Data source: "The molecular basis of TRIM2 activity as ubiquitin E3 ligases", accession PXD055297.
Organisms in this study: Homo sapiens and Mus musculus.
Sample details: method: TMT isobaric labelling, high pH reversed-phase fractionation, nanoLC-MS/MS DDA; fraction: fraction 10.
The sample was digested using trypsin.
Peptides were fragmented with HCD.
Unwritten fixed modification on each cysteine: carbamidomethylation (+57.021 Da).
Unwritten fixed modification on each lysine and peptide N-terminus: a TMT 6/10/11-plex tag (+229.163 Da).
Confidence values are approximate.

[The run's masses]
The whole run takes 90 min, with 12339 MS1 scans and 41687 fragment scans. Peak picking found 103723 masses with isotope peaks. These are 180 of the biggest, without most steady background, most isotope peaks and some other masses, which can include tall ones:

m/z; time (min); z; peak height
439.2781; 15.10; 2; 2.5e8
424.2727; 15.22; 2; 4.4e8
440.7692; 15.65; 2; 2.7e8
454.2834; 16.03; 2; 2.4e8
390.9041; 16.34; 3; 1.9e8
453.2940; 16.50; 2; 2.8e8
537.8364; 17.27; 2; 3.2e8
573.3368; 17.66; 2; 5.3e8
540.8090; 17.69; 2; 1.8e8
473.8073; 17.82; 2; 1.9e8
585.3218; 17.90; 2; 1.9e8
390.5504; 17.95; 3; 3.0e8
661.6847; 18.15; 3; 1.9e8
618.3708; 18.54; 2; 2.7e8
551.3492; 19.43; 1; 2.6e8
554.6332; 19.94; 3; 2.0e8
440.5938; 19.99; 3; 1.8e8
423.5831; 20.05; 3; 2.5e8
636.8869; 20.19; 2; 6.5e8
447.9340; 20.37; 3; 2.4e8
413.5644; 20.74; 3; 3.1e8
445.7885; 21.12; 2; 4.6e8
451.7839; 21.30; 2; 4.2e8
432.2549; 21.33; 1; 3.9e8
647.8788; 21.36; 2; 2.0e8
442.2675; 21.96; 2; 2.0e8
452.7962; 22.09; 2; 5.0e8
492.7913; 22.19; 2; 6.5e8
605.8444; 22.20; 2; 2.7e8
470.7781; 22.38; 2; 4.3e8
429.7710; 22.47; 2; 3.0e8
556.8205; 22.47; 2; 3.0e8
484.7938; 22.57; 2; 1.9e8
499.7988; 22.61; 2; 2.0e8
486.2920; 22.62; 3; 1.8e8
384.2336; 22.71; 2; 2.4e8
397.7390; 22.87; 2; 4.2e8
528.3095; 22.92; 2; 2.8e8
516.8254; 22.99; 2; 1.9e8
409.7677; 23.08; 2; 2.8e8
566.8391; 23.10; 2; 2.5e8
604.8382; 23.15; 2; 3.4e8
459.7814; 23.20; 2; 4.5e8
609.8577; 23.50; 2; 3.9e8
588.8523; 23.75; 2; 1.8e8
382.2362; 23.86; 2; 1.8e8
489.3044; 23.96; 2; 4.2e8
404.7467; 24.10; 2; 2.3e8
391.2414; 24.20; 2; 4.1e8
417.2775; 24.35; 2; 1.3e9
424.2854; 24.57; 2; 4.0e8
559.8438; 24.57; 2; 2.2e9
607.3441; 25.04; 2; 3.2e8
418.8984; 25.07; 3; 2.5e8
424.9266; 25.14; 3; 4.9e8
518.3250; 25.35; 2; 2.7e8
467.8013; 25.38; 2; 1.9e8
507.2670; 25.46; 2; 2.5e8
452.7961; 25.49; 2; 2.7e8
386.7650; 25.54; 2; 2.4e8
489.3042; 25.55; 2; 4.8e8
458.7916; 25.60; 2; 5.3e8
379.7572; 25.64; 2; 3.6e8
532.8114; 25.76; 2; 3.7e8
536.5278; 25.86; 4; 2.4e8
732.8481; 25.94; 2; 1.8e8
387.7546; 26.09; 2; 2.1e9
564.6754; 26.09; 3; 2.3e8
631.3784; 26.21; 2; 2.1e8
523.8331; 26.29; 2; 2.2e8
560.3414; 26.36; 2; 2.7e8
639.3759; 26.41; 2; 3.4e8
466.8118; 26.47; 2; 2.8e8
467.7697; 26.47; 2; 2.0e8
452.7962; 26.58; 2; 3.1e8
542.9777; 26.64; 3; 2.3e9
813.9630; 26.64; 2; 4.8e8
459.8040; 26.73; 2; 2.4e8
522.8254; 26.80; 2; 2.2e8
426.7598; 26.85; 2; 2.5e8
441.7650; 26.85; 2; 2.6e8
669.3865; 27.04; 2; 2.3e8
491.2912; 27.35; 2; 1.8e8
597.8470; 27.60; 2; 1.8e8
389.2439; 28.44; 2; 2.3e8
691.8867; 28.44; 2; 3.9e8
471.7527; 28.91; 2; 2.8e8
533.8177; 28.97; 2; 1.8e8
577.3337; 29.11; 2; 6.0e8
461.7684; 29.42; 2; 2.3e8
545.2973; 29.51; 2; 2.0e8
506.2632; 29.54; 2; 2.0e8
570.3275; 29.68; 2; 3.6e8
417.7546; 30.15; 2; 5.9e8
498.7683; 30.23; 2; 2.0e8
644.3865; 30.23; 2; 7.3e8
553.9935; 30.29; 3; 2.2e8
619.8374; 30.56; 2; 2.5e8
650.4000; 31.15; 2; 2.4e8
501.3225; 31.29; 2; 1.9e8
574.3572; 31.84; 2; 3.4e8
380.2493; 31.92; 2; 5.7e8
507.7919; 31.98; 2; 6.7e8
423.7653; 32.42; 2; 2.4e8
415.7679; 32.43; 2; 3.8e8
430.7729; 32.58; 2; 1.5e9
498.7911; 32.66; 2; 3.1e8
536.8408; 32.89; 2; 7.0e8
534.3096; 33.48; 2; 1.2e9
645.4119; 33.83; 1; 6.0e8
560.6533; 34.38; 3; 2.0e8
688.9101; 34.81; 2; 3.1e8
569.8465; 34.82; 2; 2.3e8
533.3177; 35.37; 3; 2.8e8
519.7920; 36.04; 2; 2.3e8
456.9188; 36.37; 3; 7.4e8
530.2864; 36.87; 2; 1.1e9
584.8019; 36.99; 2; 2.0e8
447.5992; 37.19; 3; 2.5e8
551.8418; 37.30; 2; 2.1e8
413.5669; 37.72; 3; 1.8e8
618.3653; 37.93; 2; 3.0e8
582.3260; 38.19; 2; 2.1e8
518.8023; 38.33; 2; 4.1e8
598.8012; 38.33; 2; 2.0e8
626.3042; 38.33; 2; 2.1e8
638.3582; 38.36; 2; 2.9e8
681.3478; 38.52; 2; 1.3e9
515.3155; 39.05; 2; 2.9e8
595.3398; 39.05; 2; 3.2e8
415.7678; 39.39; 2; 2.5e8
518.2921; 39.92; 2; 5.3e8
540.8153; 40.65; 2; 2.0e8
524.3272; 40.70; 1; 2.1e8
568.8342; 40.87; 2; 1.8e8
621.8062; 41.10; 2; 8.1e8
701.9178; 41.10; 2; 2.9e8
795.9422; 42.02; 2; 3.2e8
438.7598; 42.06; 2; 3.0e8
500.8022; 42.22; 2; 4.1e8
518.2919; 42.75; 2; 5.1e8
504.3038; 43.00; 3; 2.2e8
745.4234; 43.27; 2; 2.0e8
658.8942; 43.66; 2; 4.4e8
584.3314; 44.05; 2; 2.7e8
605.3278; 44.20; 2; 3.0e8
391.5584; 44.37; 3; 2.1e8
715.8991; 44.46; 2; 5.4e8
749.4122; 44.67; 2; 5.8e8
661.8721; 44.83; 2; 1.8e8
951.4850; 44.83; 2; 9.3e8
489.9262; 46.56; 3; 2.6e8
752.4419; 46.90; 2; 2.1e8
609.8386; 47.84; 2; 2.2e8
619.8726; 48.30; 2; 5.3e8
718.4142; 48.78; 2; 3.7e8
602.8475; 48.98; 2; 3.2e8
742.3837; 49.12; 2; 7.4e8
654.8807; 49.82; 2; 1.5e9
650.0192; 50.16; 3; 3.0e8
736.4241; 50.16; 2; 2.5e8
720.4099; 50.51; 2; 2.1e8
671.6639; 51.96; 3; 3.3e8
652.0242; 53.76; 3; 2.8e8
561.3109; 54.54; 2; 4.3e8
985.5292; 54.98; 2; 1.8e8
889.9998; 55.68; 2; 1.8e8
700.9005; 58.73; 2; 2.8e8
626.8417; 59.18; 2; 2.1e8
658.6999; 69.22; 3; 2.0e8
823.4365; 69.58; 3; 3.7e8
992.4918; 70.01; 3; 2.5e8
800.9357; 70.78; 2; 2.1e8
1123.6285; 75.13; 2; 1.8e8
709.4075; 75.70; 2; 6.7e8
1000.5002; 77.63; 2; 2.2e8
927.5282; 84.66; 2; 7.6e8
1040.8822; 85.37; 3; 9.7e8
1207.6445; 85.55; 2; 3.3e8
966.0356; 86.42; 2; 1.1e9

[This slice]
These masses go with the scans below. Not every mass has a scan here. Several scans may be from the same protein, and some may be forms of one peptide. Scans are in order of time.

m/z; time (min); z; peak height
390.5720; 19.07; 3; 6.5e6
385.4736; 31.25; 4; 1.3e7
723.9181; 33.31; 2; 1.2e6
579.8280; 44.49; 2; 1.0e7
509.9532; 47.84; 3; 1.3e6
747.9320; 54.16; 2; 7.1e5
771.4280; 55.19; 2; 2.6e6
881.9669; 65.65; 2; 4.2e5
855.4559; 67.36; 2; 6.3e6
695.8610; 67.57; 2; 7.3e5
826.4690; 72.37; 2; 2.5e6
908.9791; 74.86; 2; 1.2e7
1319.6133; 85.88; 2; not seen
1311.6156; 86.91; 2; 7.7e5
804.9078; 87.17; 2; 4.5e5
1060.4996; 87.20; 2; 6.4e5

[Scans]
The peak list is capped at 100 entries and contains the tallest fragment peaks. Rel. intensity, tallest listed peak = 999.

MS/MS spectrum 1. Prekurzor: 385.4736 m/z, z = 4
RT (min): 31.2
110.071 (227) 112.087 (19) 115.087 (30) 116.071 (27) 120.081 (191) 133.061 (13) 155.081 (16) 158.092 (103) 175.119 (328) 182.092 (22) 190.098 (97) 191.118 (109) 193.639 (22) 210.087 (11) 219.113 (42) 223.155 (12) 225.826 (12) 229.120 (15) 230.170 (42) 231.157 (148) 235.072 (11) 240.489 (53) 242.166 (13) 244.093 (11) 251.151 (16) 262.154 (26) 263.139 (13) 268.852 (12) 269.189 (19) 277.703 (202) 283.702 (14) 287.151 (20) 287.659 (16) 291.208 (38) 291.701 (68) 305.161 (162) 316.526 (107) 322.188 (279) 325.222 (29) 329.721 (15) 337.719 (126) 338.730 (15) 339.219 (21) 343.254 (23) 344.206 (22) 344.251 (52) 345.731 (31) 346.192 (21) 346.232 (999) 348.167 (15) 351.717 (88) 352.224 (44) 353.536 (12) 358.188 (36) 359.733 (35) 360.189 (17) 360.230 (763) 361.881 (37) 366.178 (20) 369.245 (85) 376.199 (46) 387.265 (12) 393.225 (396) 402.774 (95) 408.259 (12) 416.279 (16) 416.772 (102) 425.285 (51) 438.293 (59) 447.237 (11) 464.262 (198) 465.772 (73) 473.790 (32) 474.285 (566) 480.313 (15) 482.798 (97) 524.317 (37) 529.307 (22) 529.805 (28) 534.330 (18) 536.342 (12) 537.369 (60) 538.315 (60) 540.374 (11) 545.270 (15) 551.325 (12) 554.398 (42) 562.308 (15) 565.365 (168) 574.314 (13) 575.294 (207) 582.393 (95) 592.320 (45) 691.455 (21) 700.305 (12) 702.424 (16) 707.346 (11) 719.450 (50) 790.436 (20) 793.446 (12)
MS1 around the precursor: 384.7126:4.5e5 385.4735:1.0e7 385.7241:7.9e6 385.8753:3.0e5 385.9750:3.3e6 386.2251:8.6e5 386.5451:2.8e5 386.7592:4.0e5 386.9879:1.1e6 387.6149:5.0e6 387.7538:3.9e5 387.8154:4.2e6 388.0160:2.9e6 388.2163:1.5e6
First choice: RPVHLDQAAFR
Probability correct: 99%
Close rivals: none in contention
Protein: 5'-3' exoribonuclease 2 (Xrn2, Q9DBR1)
Interpreted peaks: 360.230 [b4(2+)], 474.285 [b6(2+)], 393.225 [y3], 175.119 [y1], 322.188 [y2], 110.071 [immonium H], 575.294 [y5-17], 464.262 [y4], 120.081 [immonium F], 565.365 [b3-17], 305.161 [y2-17], 191.118 [internal AF-28], 316.526 [b6(3+)], 158.092 [y1-17], 416.772 [b5(2+)], 582.393 [b3], 351.717 [b4-17(2+)], 465.772 [b6-17(2+)], 291.701 [b3(2+)], 538.315 [b7(2+)], 240.489 [b4(3+)], 719.450 [b4], 376.199 [y3-17], 592.320 [y5], 554.398 [a3], 230.170 [whole tag], 219.113 [internal AF], 529.805 [b7-17(2+)], 529.307 [b7-18(2+)], 193.639 [b1(2+)], 691.455 [a4], 366.178 [internal HLD], 112.087 [immonium R-17], 702.424 [b4-17], 251.151 [internal HL], 229.120 [internal LD], 242.166 [b2(2+)], 408.259 [b5-17(2+)], 223.155 [internal HL-28], 244.093 [internal DQ], 447.237 [y4-17], 707.346 [y6]

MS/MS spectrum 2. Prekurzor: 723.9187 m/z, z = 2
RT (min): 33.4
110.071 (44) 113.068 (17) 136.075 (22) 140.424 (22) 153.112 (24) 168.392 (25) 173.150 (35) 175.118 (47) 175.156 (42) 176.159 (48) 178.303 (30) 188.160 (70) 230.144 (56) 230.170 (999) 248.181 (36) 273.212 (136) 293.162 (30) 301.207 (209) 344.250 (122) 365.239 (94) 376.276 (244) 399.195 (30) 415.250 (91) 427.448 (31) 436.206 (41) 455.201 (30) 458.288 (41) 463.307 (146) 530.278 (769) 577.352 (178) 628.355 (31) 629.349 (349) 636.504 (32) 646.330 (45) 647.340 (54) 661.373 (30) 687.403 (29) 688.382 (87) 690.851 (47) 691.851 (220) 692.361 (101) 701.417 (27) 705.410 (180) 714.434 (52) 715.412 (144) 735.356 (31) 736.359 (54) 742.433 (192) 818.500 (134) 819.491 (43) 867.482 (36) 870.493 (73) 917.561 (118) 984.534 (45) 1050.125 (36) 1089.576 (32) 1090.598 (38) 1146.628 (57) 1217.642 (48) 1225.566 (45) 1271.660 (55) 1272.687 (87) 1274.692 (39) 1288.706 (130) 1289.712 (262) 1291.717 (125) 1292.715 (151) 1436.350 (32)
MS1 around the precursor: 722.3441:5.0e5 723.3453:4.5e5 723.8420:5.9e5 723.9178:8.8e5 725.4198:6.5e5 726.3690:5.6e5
First choice: ANDVIQNSK
Probability correct: 99%
Close rivals: none in contention
Protein: Regulation of nuclear pre-mRNA domain-containing protein 1B (Rprd1b, Q9CSU0) (or a close relative)
Interpreted peaks: 230.170 [whole tag], 530.278 [b3], 629.349 [b4], 376.276 [y1], 301.207 [b1], 742.433 [b5], 705.410 [y4], 577.352 [y3], 463.307 [y2], 715.412 [p-17(2+)], 273.212 [a1], 818.500 [y5], 917.561 [y6], 415.250 [b2], 688.382 [y4-17], 870.493 [b6], 1146.628 [y8], 714.434 [a5], 984.534 [b7], 687.403 [y4-18]

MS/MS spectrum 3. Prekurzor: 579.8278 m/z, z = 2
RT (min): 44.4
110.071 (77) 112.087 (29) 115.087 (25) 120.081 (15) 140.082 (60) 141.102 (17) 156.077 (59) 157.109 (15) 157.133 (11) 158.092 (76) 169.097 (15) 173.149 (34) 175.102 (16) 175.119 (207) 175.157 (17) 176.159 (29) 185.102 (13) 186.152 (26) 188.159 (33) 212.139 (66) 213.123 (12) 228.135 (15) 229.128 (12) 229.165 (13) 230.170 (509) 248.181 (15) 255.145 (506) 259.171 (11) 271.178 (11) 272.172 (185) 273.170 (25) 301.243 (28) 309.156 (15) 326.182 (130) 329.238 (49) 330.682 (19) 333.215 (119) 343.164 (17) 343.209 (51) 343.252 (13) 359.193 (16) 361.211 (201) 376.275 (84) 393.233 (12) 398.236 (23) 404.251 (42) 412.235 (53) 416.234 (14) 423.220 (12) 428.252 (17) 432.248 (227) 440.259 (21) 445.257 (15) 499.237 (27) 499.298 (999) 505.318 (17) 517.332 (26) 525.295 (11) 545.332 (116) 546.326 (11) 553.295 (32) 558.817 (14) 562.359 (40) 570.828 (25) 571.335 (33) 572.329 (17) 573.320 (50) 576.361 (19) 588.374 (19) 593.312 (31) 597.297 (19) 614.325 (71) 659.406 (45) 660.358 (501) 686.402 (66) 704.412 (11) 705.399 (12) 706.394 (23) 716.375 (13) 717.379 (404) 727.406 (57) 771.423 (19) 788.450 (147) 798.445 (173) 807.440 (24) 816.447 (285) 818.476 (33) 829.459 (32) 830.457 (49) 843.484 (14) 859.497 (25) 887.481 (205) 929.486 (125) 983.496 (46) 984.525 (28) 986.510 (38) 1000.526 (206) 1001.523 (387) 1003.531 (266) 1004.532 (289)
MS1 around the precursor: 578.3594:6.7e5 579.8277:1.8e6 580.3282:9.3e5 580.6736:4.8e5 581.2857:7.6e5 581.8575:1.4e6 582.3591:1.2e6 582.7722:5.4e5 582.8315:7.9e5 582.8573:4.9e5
First choice: MAIDGVAPR
Probability correct: 99%
Close rivals: none in contention
Protein: 5'-3' exoribonuclease 2 (Xrn2, Q9DBR1)
Interpreted peaks: 499.298 [y5], 230.170 [whole tag], 255.145 [y2-17], 660.358 [b4], 717.379 [b5], 816.447 [b6], 432.248 [b2], 175.119 [y1], 887.481 [b7], 361.211 [b1], 272.172 [y2], 798.445 [y8], 788.450 [a6], 326.182 [y3-17], 333.215 [a1], 545.332 [b3], 158.092 [y1-17], 614.325 [y6], 727.406 [y7], 343.209 [y3], 404.251 [a2], 571.335 [p-18(2+)+i], 112.087 [immonium R-17], 517.332 [a3], 570.828 [p-18(2+)], 597.297 [y6-17], 343.164 [internal DGVA], 141.102 [internal AP-28], 228.135 [internal GVA], 169.097 [internal AP], 157.109 [y1-18]

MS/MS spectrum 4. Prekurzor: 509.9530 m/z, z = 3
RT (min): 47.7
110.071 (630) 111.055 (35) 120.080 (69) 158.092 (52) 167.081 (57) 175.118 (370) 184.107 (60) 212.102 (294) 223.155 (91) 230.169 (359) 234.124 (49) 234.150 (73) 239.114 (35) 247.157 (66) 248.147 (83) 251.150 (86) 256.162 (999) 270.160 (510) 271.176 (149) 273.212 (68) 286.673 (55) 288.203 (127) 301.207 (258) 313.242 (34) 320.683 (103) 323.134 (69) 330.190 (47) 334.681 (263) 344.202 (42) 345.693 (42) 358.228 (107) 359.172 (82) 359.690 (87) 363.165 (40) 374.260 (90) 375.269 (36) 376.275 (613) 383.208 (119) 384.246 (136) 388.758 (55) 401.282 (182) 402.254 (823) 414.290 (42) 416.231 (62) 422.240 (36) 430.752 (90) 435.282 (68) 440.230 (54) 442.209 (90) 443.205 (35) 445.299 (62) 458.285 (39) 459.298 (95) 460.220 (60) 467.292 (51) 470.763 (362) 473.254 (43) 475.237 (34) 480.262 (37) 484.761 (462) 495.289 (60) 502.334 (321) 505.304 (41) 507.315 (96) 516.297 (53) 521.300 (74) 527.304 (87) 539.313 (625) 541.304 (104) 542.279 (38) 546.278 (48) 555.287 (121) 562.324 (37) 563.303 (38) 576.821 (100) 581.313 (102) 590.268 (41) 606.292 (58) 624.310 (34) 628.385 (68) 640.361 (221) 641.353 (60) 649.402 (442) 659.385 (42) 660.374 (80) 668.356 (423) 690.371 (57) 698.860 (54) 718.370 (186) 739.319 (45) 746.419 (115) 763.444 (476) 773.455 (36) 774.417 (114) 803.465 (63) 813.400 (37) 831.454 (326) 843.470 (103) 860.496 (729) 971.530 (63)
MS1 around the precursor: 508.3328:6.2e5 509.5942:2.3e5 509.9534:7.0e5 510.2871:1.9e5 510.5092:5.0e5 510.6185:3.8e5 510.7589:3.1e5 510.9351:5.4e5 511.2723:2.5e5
First choice: ATHEPNFTIIR
Probability correct: 99%
Close rivals: none in contention
Protein: 5'-3' exoribonuclease 2 (Xrn2, Q9DBR1)
Interpreted peaks: 402.254 [b2], 860.496 [y7], 110.071 [immonium H], 539.313 [b3], 270.160 [b3(2+)], 763.444 [y6], 649.402 [y5], 668.356 [b4], 175.118 [y1], 230.169 [whole tag], 502.334 [y4], 212.102 [internal PN], 334.681 [b4(2+)], 301.207 [b1], 640.361 [a4], 401.282 [y3], 271.176 [y2-17], 384.246 [b2-18], 288.203 [y2], 555.287 [b8-18(2+)], 383.208 [b5(2+)], 746.419 [y6-17], 843.470 [y7-17], 374.260 [a2], 430.752 [y7(2+)], 359.172 [internal PNF], 521.300 [b3-18], 120.080 [immonium F], 273.212 [a1], 971.530 [y8-18], 184.107 [internal PN-28], 460.220 [internal PNFT], 440.230 [b6(2+)], 158.092 [y1-17], 363.165 [internal NFT], 422.240 [y7-17(2+)], 239.114 [internal TH]

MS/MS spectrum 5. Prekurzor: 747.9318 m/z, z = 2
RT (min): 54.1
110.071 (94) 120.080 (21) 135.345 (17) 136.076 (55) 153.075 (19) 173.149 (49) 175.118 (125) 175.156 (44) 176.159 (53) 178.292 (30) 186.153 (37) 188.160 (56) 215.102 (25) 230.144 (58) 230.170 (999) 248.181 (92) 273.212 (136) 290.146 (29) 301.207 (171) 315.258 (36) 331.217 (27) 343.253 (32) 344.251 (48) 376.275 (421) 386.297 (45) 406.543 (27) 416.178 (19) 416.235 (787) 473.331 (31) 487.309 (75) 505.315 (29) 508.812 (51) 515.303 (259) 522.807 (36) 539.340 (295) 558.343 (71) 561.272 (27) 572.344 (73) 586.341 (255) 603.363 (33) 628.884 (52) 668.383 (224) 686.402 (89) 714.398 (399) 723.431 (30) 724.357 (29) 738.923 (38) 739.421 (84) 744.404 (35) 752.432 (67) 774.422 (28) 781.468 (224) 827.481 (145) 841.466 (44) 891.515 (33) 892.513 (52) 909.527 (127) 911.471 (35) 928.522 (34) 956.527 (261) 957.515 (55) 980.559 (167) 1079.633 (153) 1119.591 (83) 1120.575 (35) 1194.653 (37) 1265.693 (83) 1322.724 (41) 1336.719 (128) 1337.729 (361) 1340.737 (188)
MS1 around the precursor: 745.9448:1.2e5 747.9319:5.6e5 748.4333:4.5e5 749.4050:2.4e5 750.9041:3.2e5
First choice: ADVAQLEYK
Probability correct: 99%
Close rivals: none in contention
Protein: Nardilysin (Nrdc, Q8BHG1)
Interpreted peaks: 230.170 [whole tag], 416.235 [b2], 376.275 [y1], 714.398 [b5], 539.340 [y2], 956.527 [b7], 515.303 [b3], 586.341 [b4], 668.383 [y3], 781.468 [y4], 301.207 [b1], 980.559 [y6], 1079.633 [y7], 827.481 [b6], 273.212 [a1], 909.527 [y5], 686.402 [a5], 739.421 [p-17(2+)], 1119.591 [b8], 487.309 [a3], 558.343 [a4], 136.076 [immonium Y], 738.923 [p-18(2+)], 1194.653 [y8], 891.515 [y5-18], 215.102 [internal DV]

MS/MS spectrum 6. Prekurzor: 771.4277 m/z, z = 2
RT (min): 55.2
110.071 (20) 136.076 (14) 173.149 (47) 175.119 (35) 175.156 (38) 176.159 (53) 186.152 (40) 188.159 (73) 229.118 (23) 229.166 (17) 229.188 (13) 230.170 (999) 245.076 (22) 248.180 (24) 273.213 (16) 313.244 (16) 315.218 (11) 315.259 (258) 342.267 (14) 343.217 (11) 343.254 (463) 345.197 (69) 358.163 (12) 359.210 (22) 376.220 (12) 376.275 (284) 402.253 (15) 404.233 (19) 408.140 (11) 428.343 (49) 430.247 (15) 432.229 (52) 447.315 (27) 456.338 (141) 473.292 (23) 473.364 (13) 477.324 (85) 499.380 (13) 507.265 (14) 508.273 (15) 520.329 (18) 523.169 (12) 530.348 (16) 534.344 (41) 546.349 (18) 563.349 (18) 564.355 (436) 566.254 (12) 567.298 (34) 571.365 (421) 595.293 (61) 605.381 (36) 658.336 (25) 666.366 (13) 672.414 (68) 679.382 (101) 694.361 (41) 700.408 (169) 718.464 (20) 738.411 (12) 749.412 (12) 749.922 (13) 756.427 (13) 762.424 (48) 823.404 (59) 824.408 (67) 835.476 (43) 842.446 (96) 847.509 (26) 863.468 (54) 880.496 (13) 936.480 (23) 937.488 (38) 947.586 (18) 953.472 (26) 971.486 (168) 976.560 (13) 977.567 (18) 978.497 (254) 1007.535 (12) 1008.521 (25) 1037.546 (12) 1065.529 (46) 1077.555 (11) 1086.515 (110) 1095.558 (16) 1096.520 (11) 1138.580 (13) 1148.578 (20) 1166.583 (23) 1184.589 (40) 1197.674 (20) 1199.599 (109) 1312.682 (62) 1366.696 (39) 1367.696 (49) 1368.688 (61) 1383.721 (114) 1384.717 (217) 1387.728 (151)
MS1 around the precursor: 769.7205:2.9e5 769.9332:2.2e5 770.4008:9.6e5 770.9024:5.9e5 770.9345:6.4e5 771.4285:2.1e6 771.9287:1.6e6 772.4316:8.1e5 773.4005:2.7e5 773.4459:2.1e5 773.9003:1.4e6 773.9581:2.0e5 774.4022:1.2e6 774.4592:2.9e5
First choice: LIDEYDSTK
Probability correct: 99%
Close rivals: none in contention
Protein: Secretogranin-3 (Scg3, P47867)
Interpreted peaks: 230.170 [whole tag], 343.254 [b1], 564.355 [y3], 571.365 [b3], 376.275 [y1], 315.259 [a1], 978.497 [b6], 700.408 [b4], 971.486 [y6], 456.338 [b2], 1086.515 [y7], 1199.599 [y8], 679.382 [y4], 842.446 [y5], 477.324 [y2], 672.414 [a4], 863.468 [b5], 428.343 [a2], 762.424 [p-18(2+)], 1065.529 [b7], 835.476 [a5], 953.472 [y6-18], 1166.583 [b8], 229.118 [internal ID], 245.076 [internal DE], 546.349 [y3-18], 136.076 [immonium Y], 1138.580 [a8], 358.163 [internal IDE], 523.169 [internal DEYD], 408.140 [internal DEY]

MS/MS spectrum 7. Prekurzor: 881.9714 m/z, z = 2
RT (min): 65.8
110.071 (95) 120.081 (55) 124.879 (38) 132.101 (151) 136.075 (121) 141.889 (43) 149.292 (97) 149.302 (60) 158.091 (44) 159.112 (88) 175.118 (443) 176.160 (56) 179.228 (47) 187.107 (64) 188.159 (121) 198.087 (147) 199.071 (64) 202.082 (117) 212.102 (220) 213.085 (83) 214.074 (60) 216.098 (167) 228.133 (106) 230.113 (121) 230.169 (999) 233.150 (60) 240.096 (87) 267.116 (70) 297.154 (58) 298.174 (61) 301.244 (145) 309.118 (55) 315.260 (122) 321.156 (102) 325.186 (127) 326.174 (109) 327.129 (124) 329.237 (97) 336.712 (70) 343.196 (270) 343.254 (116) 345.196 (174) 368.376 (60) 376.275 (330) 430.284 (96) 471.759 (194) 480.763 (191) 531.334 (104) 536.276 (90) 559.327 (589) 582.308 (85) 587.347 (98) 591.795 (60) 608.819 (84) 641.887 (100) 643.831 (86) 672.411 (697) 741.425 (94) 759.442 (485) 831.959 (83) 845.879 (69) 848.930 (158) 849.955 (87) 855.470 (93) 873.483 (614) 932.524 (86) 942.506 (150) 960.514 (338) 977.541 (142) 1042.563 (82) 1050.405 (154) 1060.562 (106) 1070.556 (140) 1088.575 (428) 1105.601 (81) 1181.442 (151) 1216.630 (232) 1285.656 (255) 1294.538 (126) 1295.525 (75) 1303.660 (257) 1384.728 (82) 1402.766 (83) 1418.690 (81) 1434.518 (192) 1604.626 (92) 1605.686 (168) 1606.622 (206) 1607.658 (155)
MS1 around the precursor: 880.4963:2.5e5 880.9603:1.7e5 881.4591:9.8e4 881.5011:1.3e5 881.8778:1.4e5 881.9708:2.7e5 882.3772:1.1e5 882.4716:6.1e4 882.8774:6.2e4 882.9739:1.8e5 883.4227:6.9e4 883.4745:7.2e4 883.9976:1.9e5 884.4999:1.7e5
First choice: LSELSNSQQSVQTL
Probability correct: 99%
Close rivals: none in contention
Protein: Regulation of nuclear pre-mRNA domain-containing protein 1B (Rprd1b, Q9CSU0) (or a close relative)
Interpreted peaks: 230.169 [whole tag], 672.411 [b4], 873.483 [b6], 559.327 [b3], 759.442 [b5], 1088.575 [b8], 960.514 [b7], 343.196 [y3-18], 1303.660 [b10], 1285.656 [b10-18], 1216.630 [b9], 132.101 [y1], 942.506 [b7-18], 1070.556 [b8-18], 315.260 [a1], 343.254 [b1], 531.334 [a3], 430.284 [b2], 741.425 [b5-18], 855.470 [b6-18], 932.524 [a7], 1384.728 [b11-18], 233.150 [y2]

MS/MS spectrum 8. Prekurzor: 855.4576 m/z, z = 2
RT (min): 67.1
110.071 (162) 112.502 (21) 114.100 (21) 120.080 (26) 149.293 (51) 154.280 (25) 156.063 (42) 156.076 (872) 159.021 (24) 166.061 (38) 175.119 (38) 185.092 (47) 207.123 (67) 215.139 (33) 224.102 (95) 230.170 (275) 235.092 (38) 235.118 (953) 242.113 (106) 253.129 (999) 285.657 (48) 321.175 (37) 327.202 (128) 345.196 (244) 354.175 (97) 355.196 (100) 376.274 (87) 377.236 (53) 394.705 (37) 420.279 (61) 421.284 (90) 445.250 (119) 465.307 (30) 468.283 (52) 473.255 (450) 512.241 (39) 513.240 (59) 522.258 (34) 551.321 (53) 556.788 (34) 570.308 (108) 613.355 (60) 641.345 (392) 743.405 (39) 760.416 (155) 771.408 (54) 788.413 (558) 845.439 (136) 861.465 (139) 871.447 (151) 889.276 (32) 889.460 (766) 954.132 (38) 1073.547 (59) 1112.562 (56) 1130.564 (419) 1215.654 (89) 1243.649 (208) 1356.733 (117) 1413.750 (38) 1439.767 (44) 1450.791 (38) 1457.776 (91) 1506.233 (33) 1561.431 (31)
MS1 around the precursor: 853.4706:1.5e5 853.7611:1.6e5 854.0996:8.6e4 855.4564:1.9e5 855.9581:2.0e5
First choice: DQPAFTPSGILTPH
Probability correct: 99%
Close rivals: none in contention
Protein: 5'-3' exoribonuclease 2 (Xrn2, Q9DBR1)
Interpreted peaks: 253.129 [y2], 235.118 [y2-18], 156.076 [y1], 889.460 [b6], 788.413 [b5], 473.255 [b2], 1130.564 [b9], 641.345 [b4], 230.170 [whole tag], 345.196 [b1], 1243.649 [b10], 110.071 [immonium H], 760.416 [a5], 871.447 [b6-18], 861.465 [a6], 1356.733 [b11], 570.308 [b3], 242.113 [internal PSG], 355.196 [internal PSGI], 354.175 [y3], 224.102 [internal PSG-18], 1457.776 [b12], 1215.654 [a10], 1073.547 [b8], 1112.562 [b9-18], 468.283 [internal PSGIL], 185.092 [internal PS], 1439.767 [b12-18], 215.139 [internal LT], 120.080 [immonium F]

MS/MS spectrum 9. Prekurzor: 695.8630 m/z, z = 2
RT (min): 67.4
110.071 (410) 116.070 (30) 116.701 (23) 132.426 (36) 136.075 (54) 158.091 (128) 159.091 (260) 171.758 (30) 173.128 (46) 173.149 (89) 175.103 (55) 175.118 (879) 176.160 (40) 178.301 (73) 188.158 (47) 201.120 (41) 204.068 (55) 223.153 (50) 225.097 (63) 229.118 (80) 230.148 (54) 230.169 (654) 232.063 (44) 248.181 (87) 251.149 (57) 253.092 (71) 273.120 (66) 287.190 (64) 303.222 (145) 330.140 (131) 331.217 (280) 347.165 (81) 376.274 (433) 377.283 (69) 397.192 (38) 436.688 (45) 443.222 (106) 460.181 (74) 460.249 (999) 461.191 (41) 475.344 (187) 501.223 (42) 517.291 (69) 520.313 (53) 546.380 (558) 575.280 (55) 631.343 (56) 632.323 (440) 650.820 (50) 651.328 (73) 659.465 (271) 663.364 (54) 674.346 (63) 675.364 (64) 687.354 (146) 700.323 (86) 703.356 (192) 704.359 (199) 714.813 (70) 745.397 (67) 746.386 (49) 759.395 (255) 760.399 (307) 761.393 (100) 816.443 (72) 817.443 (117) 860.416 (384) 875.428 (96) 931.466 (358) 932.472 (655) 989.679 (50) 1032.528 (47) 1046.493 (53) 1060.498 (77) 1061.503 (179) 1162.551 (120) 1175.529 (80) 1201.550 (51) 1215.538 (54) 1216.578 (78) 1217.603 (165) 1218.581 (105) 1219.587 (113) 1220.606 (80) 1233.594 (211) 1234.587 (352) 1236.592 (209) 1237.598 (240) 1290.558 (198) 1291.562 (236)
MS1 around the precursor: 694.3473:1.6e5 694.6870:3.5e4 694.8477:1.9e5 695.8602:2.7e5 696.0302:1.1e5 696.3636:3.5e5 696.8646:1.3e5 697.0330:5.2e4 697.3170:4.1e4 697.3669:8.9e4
First choice: TWDALDLGDR
Probability correct: 99%
Close rivals: none in contention
Protein: Glycylpeptide N-tetradecanoyltransferase 1 (Nmt1, O70310)
Interpreted peaks: 460.249 [y4], 175.118 [y1], 230.169 [whole tag], 632.323 [b3], 931.466 [b6], 331.217 [b1], 159.091 [immonium W], 759.395 [y7], 703.356 [b4], 303.222 [a1], 330.140 [y3-17], 158.091 [y1-17], 443.222 [y4-17], 347.165 [y3], 1060.498 [y9], 816.443 [b5], 517.291 [b2], 273.120 [y2-17], 675.364 [a4], 575.280 [y5]

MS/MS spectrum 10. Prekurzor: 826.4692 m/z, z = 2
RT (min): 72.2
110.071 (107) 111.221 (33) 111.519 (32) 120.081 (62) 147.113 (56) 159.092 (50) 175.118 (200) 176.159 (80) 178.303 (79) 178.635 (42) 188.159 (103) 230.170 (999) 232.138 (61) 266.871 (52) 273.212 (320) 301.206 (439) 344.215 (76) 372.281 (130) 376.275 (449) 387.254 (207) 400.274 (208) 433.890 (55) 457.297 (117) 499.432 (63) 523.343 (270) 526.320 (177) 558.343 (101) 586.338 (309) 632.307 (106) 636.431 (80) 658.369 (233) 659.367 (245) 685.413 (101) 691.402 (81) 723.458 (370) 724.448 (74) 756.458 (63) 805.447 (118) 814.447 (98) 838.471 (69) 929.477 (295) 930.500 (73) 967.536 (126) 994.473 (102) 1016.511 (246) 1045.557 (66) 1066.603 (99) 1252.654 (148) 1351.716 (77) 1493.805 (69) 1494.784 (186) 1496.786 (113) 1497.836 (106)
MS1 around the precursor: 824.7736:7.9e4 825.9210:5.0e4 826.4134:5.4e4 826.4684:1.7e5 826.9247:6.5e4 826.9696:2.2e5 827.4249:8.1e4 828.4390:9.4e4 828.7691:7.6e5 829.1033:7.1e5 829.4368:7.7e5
First choice: AVGEVEDSIFK
Probability correct: 99%
Close rivals: none in contention
Protein: 5'-3' exoribonuclease 2 (Xrn2, Q9DBR1)
Interpreted peaks: 230.170 [whole tag], 376.275 [y1], 301.206 [b1], 723.458 [y4], 273.212 [a1], 586.338 [b4], 929.477 [b7], 523.343 [y2], 1016.511 [b8], 400.274 [b2], 1252.654 [y9], 372.281 [a2], 967.536 [y6], 457.297 [b3], 685.413 [b5], 558.343 [a4], 1066.603 [y7], 814.447 [b6], 636.431 [y3], 1351.716 [y10], 838.471 [y5], 120.081 [immonium F]

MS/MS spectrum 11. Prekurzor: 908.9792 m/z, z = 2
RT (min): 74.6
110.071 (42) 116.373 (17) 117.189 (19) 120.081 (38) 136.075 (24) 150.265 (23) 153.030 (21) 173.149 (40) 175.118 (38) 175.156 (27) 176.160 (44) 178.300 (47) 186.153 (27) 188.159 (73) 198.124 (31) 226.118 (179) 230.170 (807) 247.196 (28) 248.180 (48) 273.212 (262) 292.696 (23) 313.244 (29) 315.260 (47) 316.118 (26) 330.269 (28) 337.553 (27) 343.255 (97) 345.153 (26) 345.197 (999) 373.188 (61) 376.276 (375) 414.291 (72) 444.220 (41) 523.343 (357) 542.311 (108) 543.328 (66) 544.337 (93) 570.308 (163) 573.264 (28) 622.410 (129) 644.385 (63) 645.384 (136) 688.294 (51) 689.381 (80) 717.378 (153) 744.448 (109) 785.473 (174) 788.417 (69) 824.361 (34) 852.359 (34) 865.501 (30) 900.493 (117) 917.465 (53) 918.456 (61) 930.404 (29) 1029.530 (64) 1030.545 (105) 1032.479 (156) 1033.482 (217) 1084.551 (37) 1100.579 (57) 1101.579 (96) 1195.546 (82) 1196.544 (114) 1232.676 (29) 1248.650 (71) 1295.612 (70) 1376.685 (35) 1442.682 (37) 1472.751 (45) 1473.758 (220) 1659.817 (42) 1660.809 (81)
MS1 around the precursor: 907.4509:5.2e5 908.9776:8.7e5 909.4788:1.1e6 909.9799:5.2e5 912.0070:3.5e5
First choice: DPQFAEDYVFK
Probability correct: 99%
Close rivals: none in contention
Protein: 5'-3' exoribonuclease 2 (Xrn2, Q9DBR1)
Interpreted peaks: 345.197 [b1], 230.170 [whole tag], 376.276 [y1], 523.343 [y2], 226.118 [internal PQ], 785.473 [y4], 570.308 [b3], 1032.479 [b7], 717.378 [b4], 622.410 [y3], 900.493 [y5], 1196.544 [b8+i], 542.311 [a3], 1195.546 [b8], 689.381 [a4], 788.417 [b5], 1029.530 [y6], 373.188 [internal PQF], 1100.579 [y7], 917.465 [b6], 688.294 [internal PQFAED], 1472.751 [y10], 120.081 [immonium F], 198.124 [internal PQ-28], 573.264 [internal PQFAE], 136.075 [immonium Y]

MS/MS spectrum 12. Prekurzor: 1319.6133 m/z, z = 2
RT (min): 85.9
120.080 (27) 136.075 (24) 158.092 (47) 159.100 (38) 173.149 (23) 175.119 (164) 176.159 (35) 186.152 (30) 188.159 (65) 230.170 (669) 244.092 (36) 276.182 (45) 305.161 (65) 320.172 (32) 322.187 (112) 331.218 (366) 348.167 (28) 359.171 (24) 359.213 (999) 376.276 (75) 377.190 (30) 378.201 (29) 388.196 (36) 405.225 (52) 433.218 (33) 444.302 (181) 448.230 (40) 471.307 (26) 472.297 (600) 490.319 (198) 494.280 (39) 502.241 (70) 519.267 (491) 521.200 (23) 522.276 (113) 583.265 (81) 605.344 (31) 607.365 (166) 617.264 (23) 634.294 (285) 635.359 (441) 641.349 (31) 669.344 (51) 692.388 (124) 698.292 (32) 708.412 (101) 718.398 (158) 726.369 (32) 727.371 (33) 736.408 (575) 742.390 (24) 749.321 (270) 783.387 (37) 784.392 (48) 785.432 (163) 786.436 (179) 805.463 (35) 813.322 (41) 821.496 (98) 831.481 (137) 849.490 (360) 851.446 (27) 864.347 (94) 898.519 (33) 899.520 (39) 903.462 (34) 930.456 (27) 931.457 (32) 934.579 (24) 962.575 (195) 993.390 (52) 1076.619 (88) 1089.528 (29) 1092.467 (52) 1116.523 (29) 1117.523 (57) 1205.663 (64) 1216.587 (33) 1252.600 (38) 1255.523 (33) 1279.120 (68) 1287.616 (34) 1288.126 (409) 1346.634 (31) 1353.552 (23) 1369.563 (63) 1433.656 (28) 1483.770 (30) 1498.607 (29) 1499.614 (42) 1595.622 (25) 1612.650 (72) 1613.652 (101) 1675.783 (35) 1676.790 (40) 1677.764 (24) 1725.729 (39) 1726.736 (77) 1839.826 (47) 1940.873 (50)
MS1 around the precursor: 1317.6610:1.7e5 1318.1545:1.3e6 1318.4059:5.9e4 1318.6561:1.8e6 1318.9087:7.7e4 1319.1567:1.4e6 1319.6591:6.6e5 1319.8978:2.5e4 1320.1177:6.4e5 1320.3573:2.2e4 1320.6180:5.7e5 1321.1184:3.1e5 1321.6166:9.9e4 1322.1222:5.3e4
First choice: ELYTLLNENYVEDDDNM[Oxidation]FR
Probability correct: 99%
Close rivals: none in contention
Protein: Glycylpeptide N-tetradecanoyltransferase 1 (Nmt1, O70310) (or a close relative)
Interpreted peaks: 359.213 [b1], 230.170 [whole tag], 472.297 [b2], 736.408 [b4], 519.267 [y4-64], 635.359 [b3], 331.218 [a1], 849.490 [b5], 634.294 [y5-64], 749.321 [y6-64], 962.575 [b6], 444.302 [a2], 607.365 [a3], 175.119 [y1], 718.398 [b4-18], 831.481 [b5-18], 322.187 [y2], 1613.652 [y13-64+i], 708.412 [a4], 821.496 [a5], 864.347 [y7-64], 1076.619 [b7], 583.265 [y4], 1726.736 [y14-64+i], 1612.650 [y13-64], 305.161 [y2-17], 1205.663 [b8], 1369.563 [y11-64], 405.225 [y3-64], 993.390 [y8-64], 158.092 [y1-17], 1499.614 [y12-64+i], 813.322 [y6], 1725.729 [y14-64], 244.092 [internal NE], 1287.616 [p-64(2+)], 1255.523 [y10-64], 698.292 [y5], 378.201 [internal LYT], 1498.607 [y12-64], 120.080 [immonium F], 934.579 [a6], 136.075 [immonium Y], 521.200 [internal NENY]
Probably mixed in: EYFGGFGEVESIELPM[Oxidation]DNK/2 at m/z 1318.15, with 376.276 [y1], 490.319 [y2], 522.276 [b2], 605.344 [y3], 669.344 [b3], 726.369 [b4], 783.387 [b5], 930.456 [b6], 1116.523 [b8]

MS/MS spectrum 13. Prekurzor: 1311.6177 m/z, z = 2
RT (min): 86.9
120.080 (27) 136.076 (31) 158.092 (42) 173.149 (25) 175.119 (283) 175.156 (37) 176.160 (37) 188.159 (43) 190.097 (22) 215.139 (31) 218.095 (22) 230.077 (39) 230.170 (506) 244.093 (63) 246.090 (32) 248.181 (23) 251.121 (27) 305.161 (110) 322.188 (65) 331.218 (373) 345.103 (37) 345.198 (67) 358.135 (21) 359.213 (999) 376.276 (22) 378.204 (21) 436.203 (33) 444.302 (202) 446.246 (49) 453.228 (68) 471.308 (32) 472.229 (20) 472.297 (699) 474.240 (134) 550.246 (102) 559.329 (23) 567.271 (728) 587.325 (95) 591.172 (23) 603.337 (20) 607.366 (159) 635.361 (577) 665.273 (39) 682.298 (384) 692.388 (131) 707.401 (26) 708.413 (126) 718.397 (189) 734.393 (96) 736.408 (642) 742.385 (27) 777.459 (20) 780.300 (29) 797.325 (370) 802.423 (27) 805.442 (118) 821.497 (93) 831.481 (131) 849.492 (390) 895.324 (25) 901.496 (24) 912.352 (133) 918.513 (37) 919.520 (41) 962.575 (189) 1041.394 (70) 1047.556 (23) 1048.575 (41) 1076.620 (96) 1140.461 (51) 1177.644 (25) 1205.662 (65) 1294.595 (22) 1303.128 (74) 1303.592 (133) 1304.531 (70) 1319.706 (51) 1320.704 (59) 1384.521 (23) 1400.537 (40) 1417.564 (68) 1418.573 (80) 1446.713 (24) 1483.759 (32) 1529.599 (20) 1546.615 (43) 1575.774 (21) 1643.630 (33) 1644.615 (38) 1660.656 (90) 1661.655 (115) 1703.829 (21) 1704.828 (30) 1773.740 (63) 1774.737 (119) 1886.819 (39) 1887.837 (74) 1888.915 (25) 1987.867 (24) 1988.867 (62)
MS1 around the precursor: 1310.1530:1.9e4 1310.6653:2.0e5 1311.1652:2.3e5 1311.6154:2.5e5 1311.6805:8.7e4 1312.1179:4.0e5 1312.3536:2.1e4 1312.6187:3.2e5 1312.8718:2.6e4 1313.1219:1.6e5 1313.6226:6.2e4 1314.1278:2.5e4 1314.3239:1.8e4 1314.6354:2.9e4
Compared with scan 12, this peptide measures about 15.99 Da lighter. Recurring here: scan 12's b3, b4, b5, b6, b7, b8, y1 and y2. Moved by the same mass: that scan's y4 to 567.271, y5 to 682.298, y6 to 797.325.
First choice: ELYTLLNENYVEDDDNMFR
Probability correct: 99%
Close rivals: none in contention
Protein: Glycylpeptide N-tetradecanoyltransferase 1 (Nmt1, O70310) (or a close relative)
Interpreted peaks: 359.213 [b1], 567.271 [y4], 472.297 [b2], 736.408 [b4], 635.361 [b3], 230.170 [whole tag], 849.492 [b5], 682.298 [y5], 331.218 [a1], 797.325 [y6], 175.119 [y1], 444.302 [a2], 962.575 [b6], 718.397 [b4-18], 607.366 [a3], 912.352 [y7], 831.481 [b5-18], 708.413 [a4], 1774.737 [y14+i], 1661.655 [y13+i], 305.161 [y2-17], 550.246 [y4-17], 1076.620 [b7], 821.497 [a5], 1660.656 [y13], 1418.573 [y11+i], 1887.837 [y15+i], 1041.394 [y8], 453.228 [y3], 1417.564 [y11], 322.188 [y2], 1205.662 [b8], 244.093 [internal NE], 1773.740 [y14], 1320.704 [b9+i], 1140.461 [y9], 1319.706 [b9], 1546.615 [y12], 158.092 [y1-17], 1400.537 [y11-17], 230.077 [internal DN], 665.273 [y5-17], 1886.819 [y15], 345.103 [internal DDN], 1643.630 [y13-17], 436.203 [y3-17], 246.090 [internal NM], 215.139 [internal TL], 136.076 [immonium Y], 780.300 [y6-17], 120.080 [immonium F], 895.324 [y7-17], 1987.867 [y16], 218.095 [internal NM-28], 358.135 [internal NEN], 378.204 [internal LYT], 1529.599 [y12-17]
Probably mixed in: DELFALEQSCAQVVLQAANER/2 at m/z 1310.66, with 474.240 [b2], 587.325 [b3], 734.393 [b4], 918.513 [b6], 1047.556 [b7]

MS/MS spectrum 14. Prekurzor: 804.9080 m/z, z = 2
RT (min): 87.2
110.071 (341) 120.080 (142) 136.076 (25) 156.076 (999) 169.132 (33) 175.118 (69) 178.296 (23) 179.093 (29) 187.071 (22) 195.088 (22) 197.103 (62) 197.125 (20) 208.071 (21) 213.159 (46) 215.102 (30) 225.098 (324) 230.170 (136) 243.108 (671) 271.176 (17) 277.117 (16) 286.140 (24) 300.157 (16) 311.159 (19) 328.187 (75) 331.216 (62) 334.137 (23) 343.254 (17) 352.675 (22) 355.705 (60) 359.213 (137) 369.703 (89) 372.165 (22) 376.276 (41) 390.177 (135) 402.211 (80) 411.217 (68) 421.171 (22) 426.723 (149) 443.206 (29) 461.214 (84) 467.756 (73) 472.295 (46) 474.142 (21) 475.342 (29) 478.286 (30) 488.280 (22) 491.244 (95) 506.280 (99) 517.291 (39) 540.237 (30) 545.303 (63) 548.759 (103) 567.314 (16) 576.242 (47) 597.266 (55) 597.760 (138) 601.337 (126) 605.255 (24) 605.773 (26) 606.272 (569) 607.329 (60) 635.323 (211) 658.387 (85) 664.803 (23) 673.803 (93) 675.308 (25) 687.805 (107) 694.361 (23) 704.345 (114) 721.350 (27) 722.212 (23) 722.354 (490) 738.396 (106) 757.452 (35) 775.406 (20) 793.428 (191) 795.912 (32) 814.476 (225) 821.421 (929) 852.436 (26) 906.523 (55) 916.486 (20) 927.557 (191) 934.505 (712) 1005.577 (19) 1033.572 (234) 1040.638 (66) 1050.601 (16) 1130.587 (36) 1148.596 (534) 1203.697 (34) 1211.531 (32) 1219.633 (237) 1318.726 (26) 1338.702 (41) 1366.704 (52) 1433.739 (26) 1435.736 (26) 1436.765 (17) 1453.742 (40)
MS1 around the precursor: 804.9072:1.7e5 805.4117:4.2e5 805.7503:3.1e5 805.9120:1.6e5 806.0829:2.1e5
First choice: EFESVLVDAFSH
Probability correct: 99%
Close rivals: none in contention
Protein: Regulation of nuclear pre-mRNA domain-containing protein 1B (Rprd1b, Q9CSU0)
Interpreted peaks: 156.076 [y1], 821.421 [b5], 934.505 [b6], 243.108 [y2], 1148.596 [b8], 722.354 [b4], 110.071 [immonium H], 225.098 [y2-18], 1219.633 [b9], 1033.572 [b7], 635.323 [b3], 793.428 [a5], 120.080 [immonium F], 359.213 [b1], 230.170 [whole tag], 390.177 [y3], 704.345 [b4-18], 506.280 [b2], 461.214 [y4], 328.187 [internal LVD], 331.216 [a1], 607.329 [a3], 1366.704 [b10], 576.242 [y5], 213.159 [internal VL], 1453.742 [b11], 1130.587 [b8-18], 478.286 [a2], 215.102 [internal VD], 443.206 [y4-18], 1435.736 [b11-18], 675.308 [y6], 286.140 [internal VDA], 694.361 [a4], 334.137 [internal DAF], 372.165 [y3-18], 421.171 [internal DAFS], 187.071 [internal DA], 1005.577 [a7], 277.117 [internal FE]

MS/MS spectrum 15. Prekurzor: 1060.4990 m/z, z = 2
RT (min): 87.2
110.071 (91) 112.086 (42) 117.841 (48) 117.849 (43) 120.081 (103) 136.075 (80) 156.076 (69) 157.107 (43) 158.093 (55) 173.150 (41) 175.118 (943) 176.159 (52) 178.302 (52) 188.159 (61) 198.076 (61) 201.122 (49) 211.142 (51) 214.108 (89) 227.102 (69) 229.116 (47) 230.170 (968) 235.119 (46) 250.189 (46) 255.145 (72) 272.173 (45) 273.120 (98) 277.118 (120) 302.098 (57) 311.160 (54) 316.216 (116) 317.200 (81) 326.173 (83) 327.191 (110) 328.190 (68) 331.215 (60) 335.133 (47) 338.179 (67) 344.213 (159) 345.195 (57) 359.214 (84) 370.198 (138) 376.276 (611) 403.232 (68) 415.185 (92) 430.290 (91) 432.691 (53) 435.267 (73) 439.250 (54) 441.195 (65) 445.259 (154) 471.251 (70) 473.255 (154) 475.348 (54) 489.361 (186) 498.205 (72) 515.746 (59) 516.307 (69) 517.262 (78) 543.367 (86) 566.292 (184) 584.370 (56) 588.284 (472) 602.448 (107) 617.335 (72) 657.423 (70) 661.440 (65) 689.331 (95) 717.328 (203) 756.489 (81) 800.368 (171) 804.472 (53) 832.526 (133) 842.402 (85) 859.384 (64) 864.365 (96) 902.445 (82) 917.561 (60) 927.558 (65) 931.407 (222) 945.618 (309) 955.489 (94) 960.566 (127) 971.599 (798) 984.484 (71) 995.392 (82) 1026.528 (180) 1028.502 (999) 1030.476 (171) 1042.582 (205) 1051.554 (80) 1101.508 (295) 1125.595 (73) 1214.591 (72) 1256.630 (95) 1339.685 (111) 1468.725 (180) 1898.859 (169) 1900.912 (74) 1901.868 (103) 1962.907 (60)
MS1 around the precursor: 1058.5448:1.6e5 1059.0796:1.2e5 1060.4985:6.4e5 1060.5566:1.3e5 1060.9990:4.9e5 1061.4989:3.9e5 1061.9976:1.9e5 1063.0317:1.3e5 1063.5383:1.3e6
First choice: NEDEM[Oxidation]MVAIFEYIDR
Probability correct: 98%
Close rivals: none in contention
Protein: 5'-3' exoribonuclease 2 (Xrn2, Q9DBR1)
Interpreted peaks: 1028.502 [p-64(2+)], 230.170 [whole tag], 175.118 [y1], 588.284 [b3], 1101.508 [b8-64], 931.407 [b6-64], 717.328 [b4], 566.292 [y4], 1026.528 [y8], 800.368 [b5-64], 1030.476 [b7-64], 344.213 [b1], 445.259 [a2], 473.255 [b2], 316.216 [a1], 120.081 [immonium F], 273.120 [y2-17], 864.365 [b5], 689.331 [a4], 1256.630 [y10], 955.489 [y7], 842.402 [y6], 995.392 [b6], 136.075 [immonium Y], 1125.595 [y9], 1214.591 [b9-64], 403.232 [y3], 158.093 [y1-17], 157.107 [y1-18], 112.086 [immonium R-17]

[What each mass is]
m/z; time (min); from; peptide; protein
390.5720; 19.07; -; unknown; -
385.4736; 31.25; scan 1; RPVHLDQAAFR; Xrn2
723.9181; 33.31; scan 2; ANDVIQNSK; Rprd1b (or a close relative)
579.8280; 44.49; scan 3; MAIDGVAPR; Xrn2
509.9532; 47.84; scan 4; ATHEPNFTIIR; Xrn2
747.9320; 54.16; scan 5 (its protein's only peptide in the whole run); ADVAQLEYK; Nrdc (rests on one peptide)
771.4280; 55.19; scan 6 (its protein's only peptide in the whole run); LIDEYDSTK; Scg3 (rests on one peptide)
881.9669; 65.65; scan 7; LSELSNSQQSVQTL; Rprd1b (or a close relative)
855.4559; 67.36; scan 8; DQPAFTPSGILTPH; Xrn2
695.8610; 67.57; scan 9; TWDALDLGDR; Nmt1
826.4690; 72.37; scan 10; AVGEVEDSIFK; Xrn2
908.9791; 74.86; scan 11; DPQFAEDYVFK; Xrn2
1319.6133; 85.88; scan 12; ELYTLLNENYVEDDDNM[Oxidation]FR; Nmt1 (or a close relative)
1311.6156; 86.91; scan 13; ELYTLLNENYVEDDDNMFR; Nmt1 (or a close relative)
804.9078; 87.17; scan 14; EFESVLVDAFSH; Rprd1b
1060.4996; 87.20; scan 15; NEDEM[Oxidation]MVAIFEYIDR; Xrn2

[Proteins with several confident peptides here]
- Scans 1, 3, 4, 8, 10, 11 and 15: 7 peptides of 5'-3' exoribonuclease 2 (Xrn2, Q9DBR1). These scans cover residues 73-87, 100-108, 242-252, 395-405, 428-441, 757-767 and 806-816 of its 951 residues.
- Scans 2, 7 and 14: 3 peptides of Regulation of nuclear pre-mRNA domain-containing protein 1B (Rprd1b, Q9CSU0). These scans cover residues 13-26, 63-71 and 80-91 of its 326 residues. 2 of the peptides could also come from a close relative.
- Scans 9, 12 and 13: 2 peptides of Glycylpeptide N-tetradecanoyltransferase 1 (Nmt1, O70310). These scans cover residues 157-166 and 171-189 of its 496 residues. 1 of the peptides could also come from a close relative.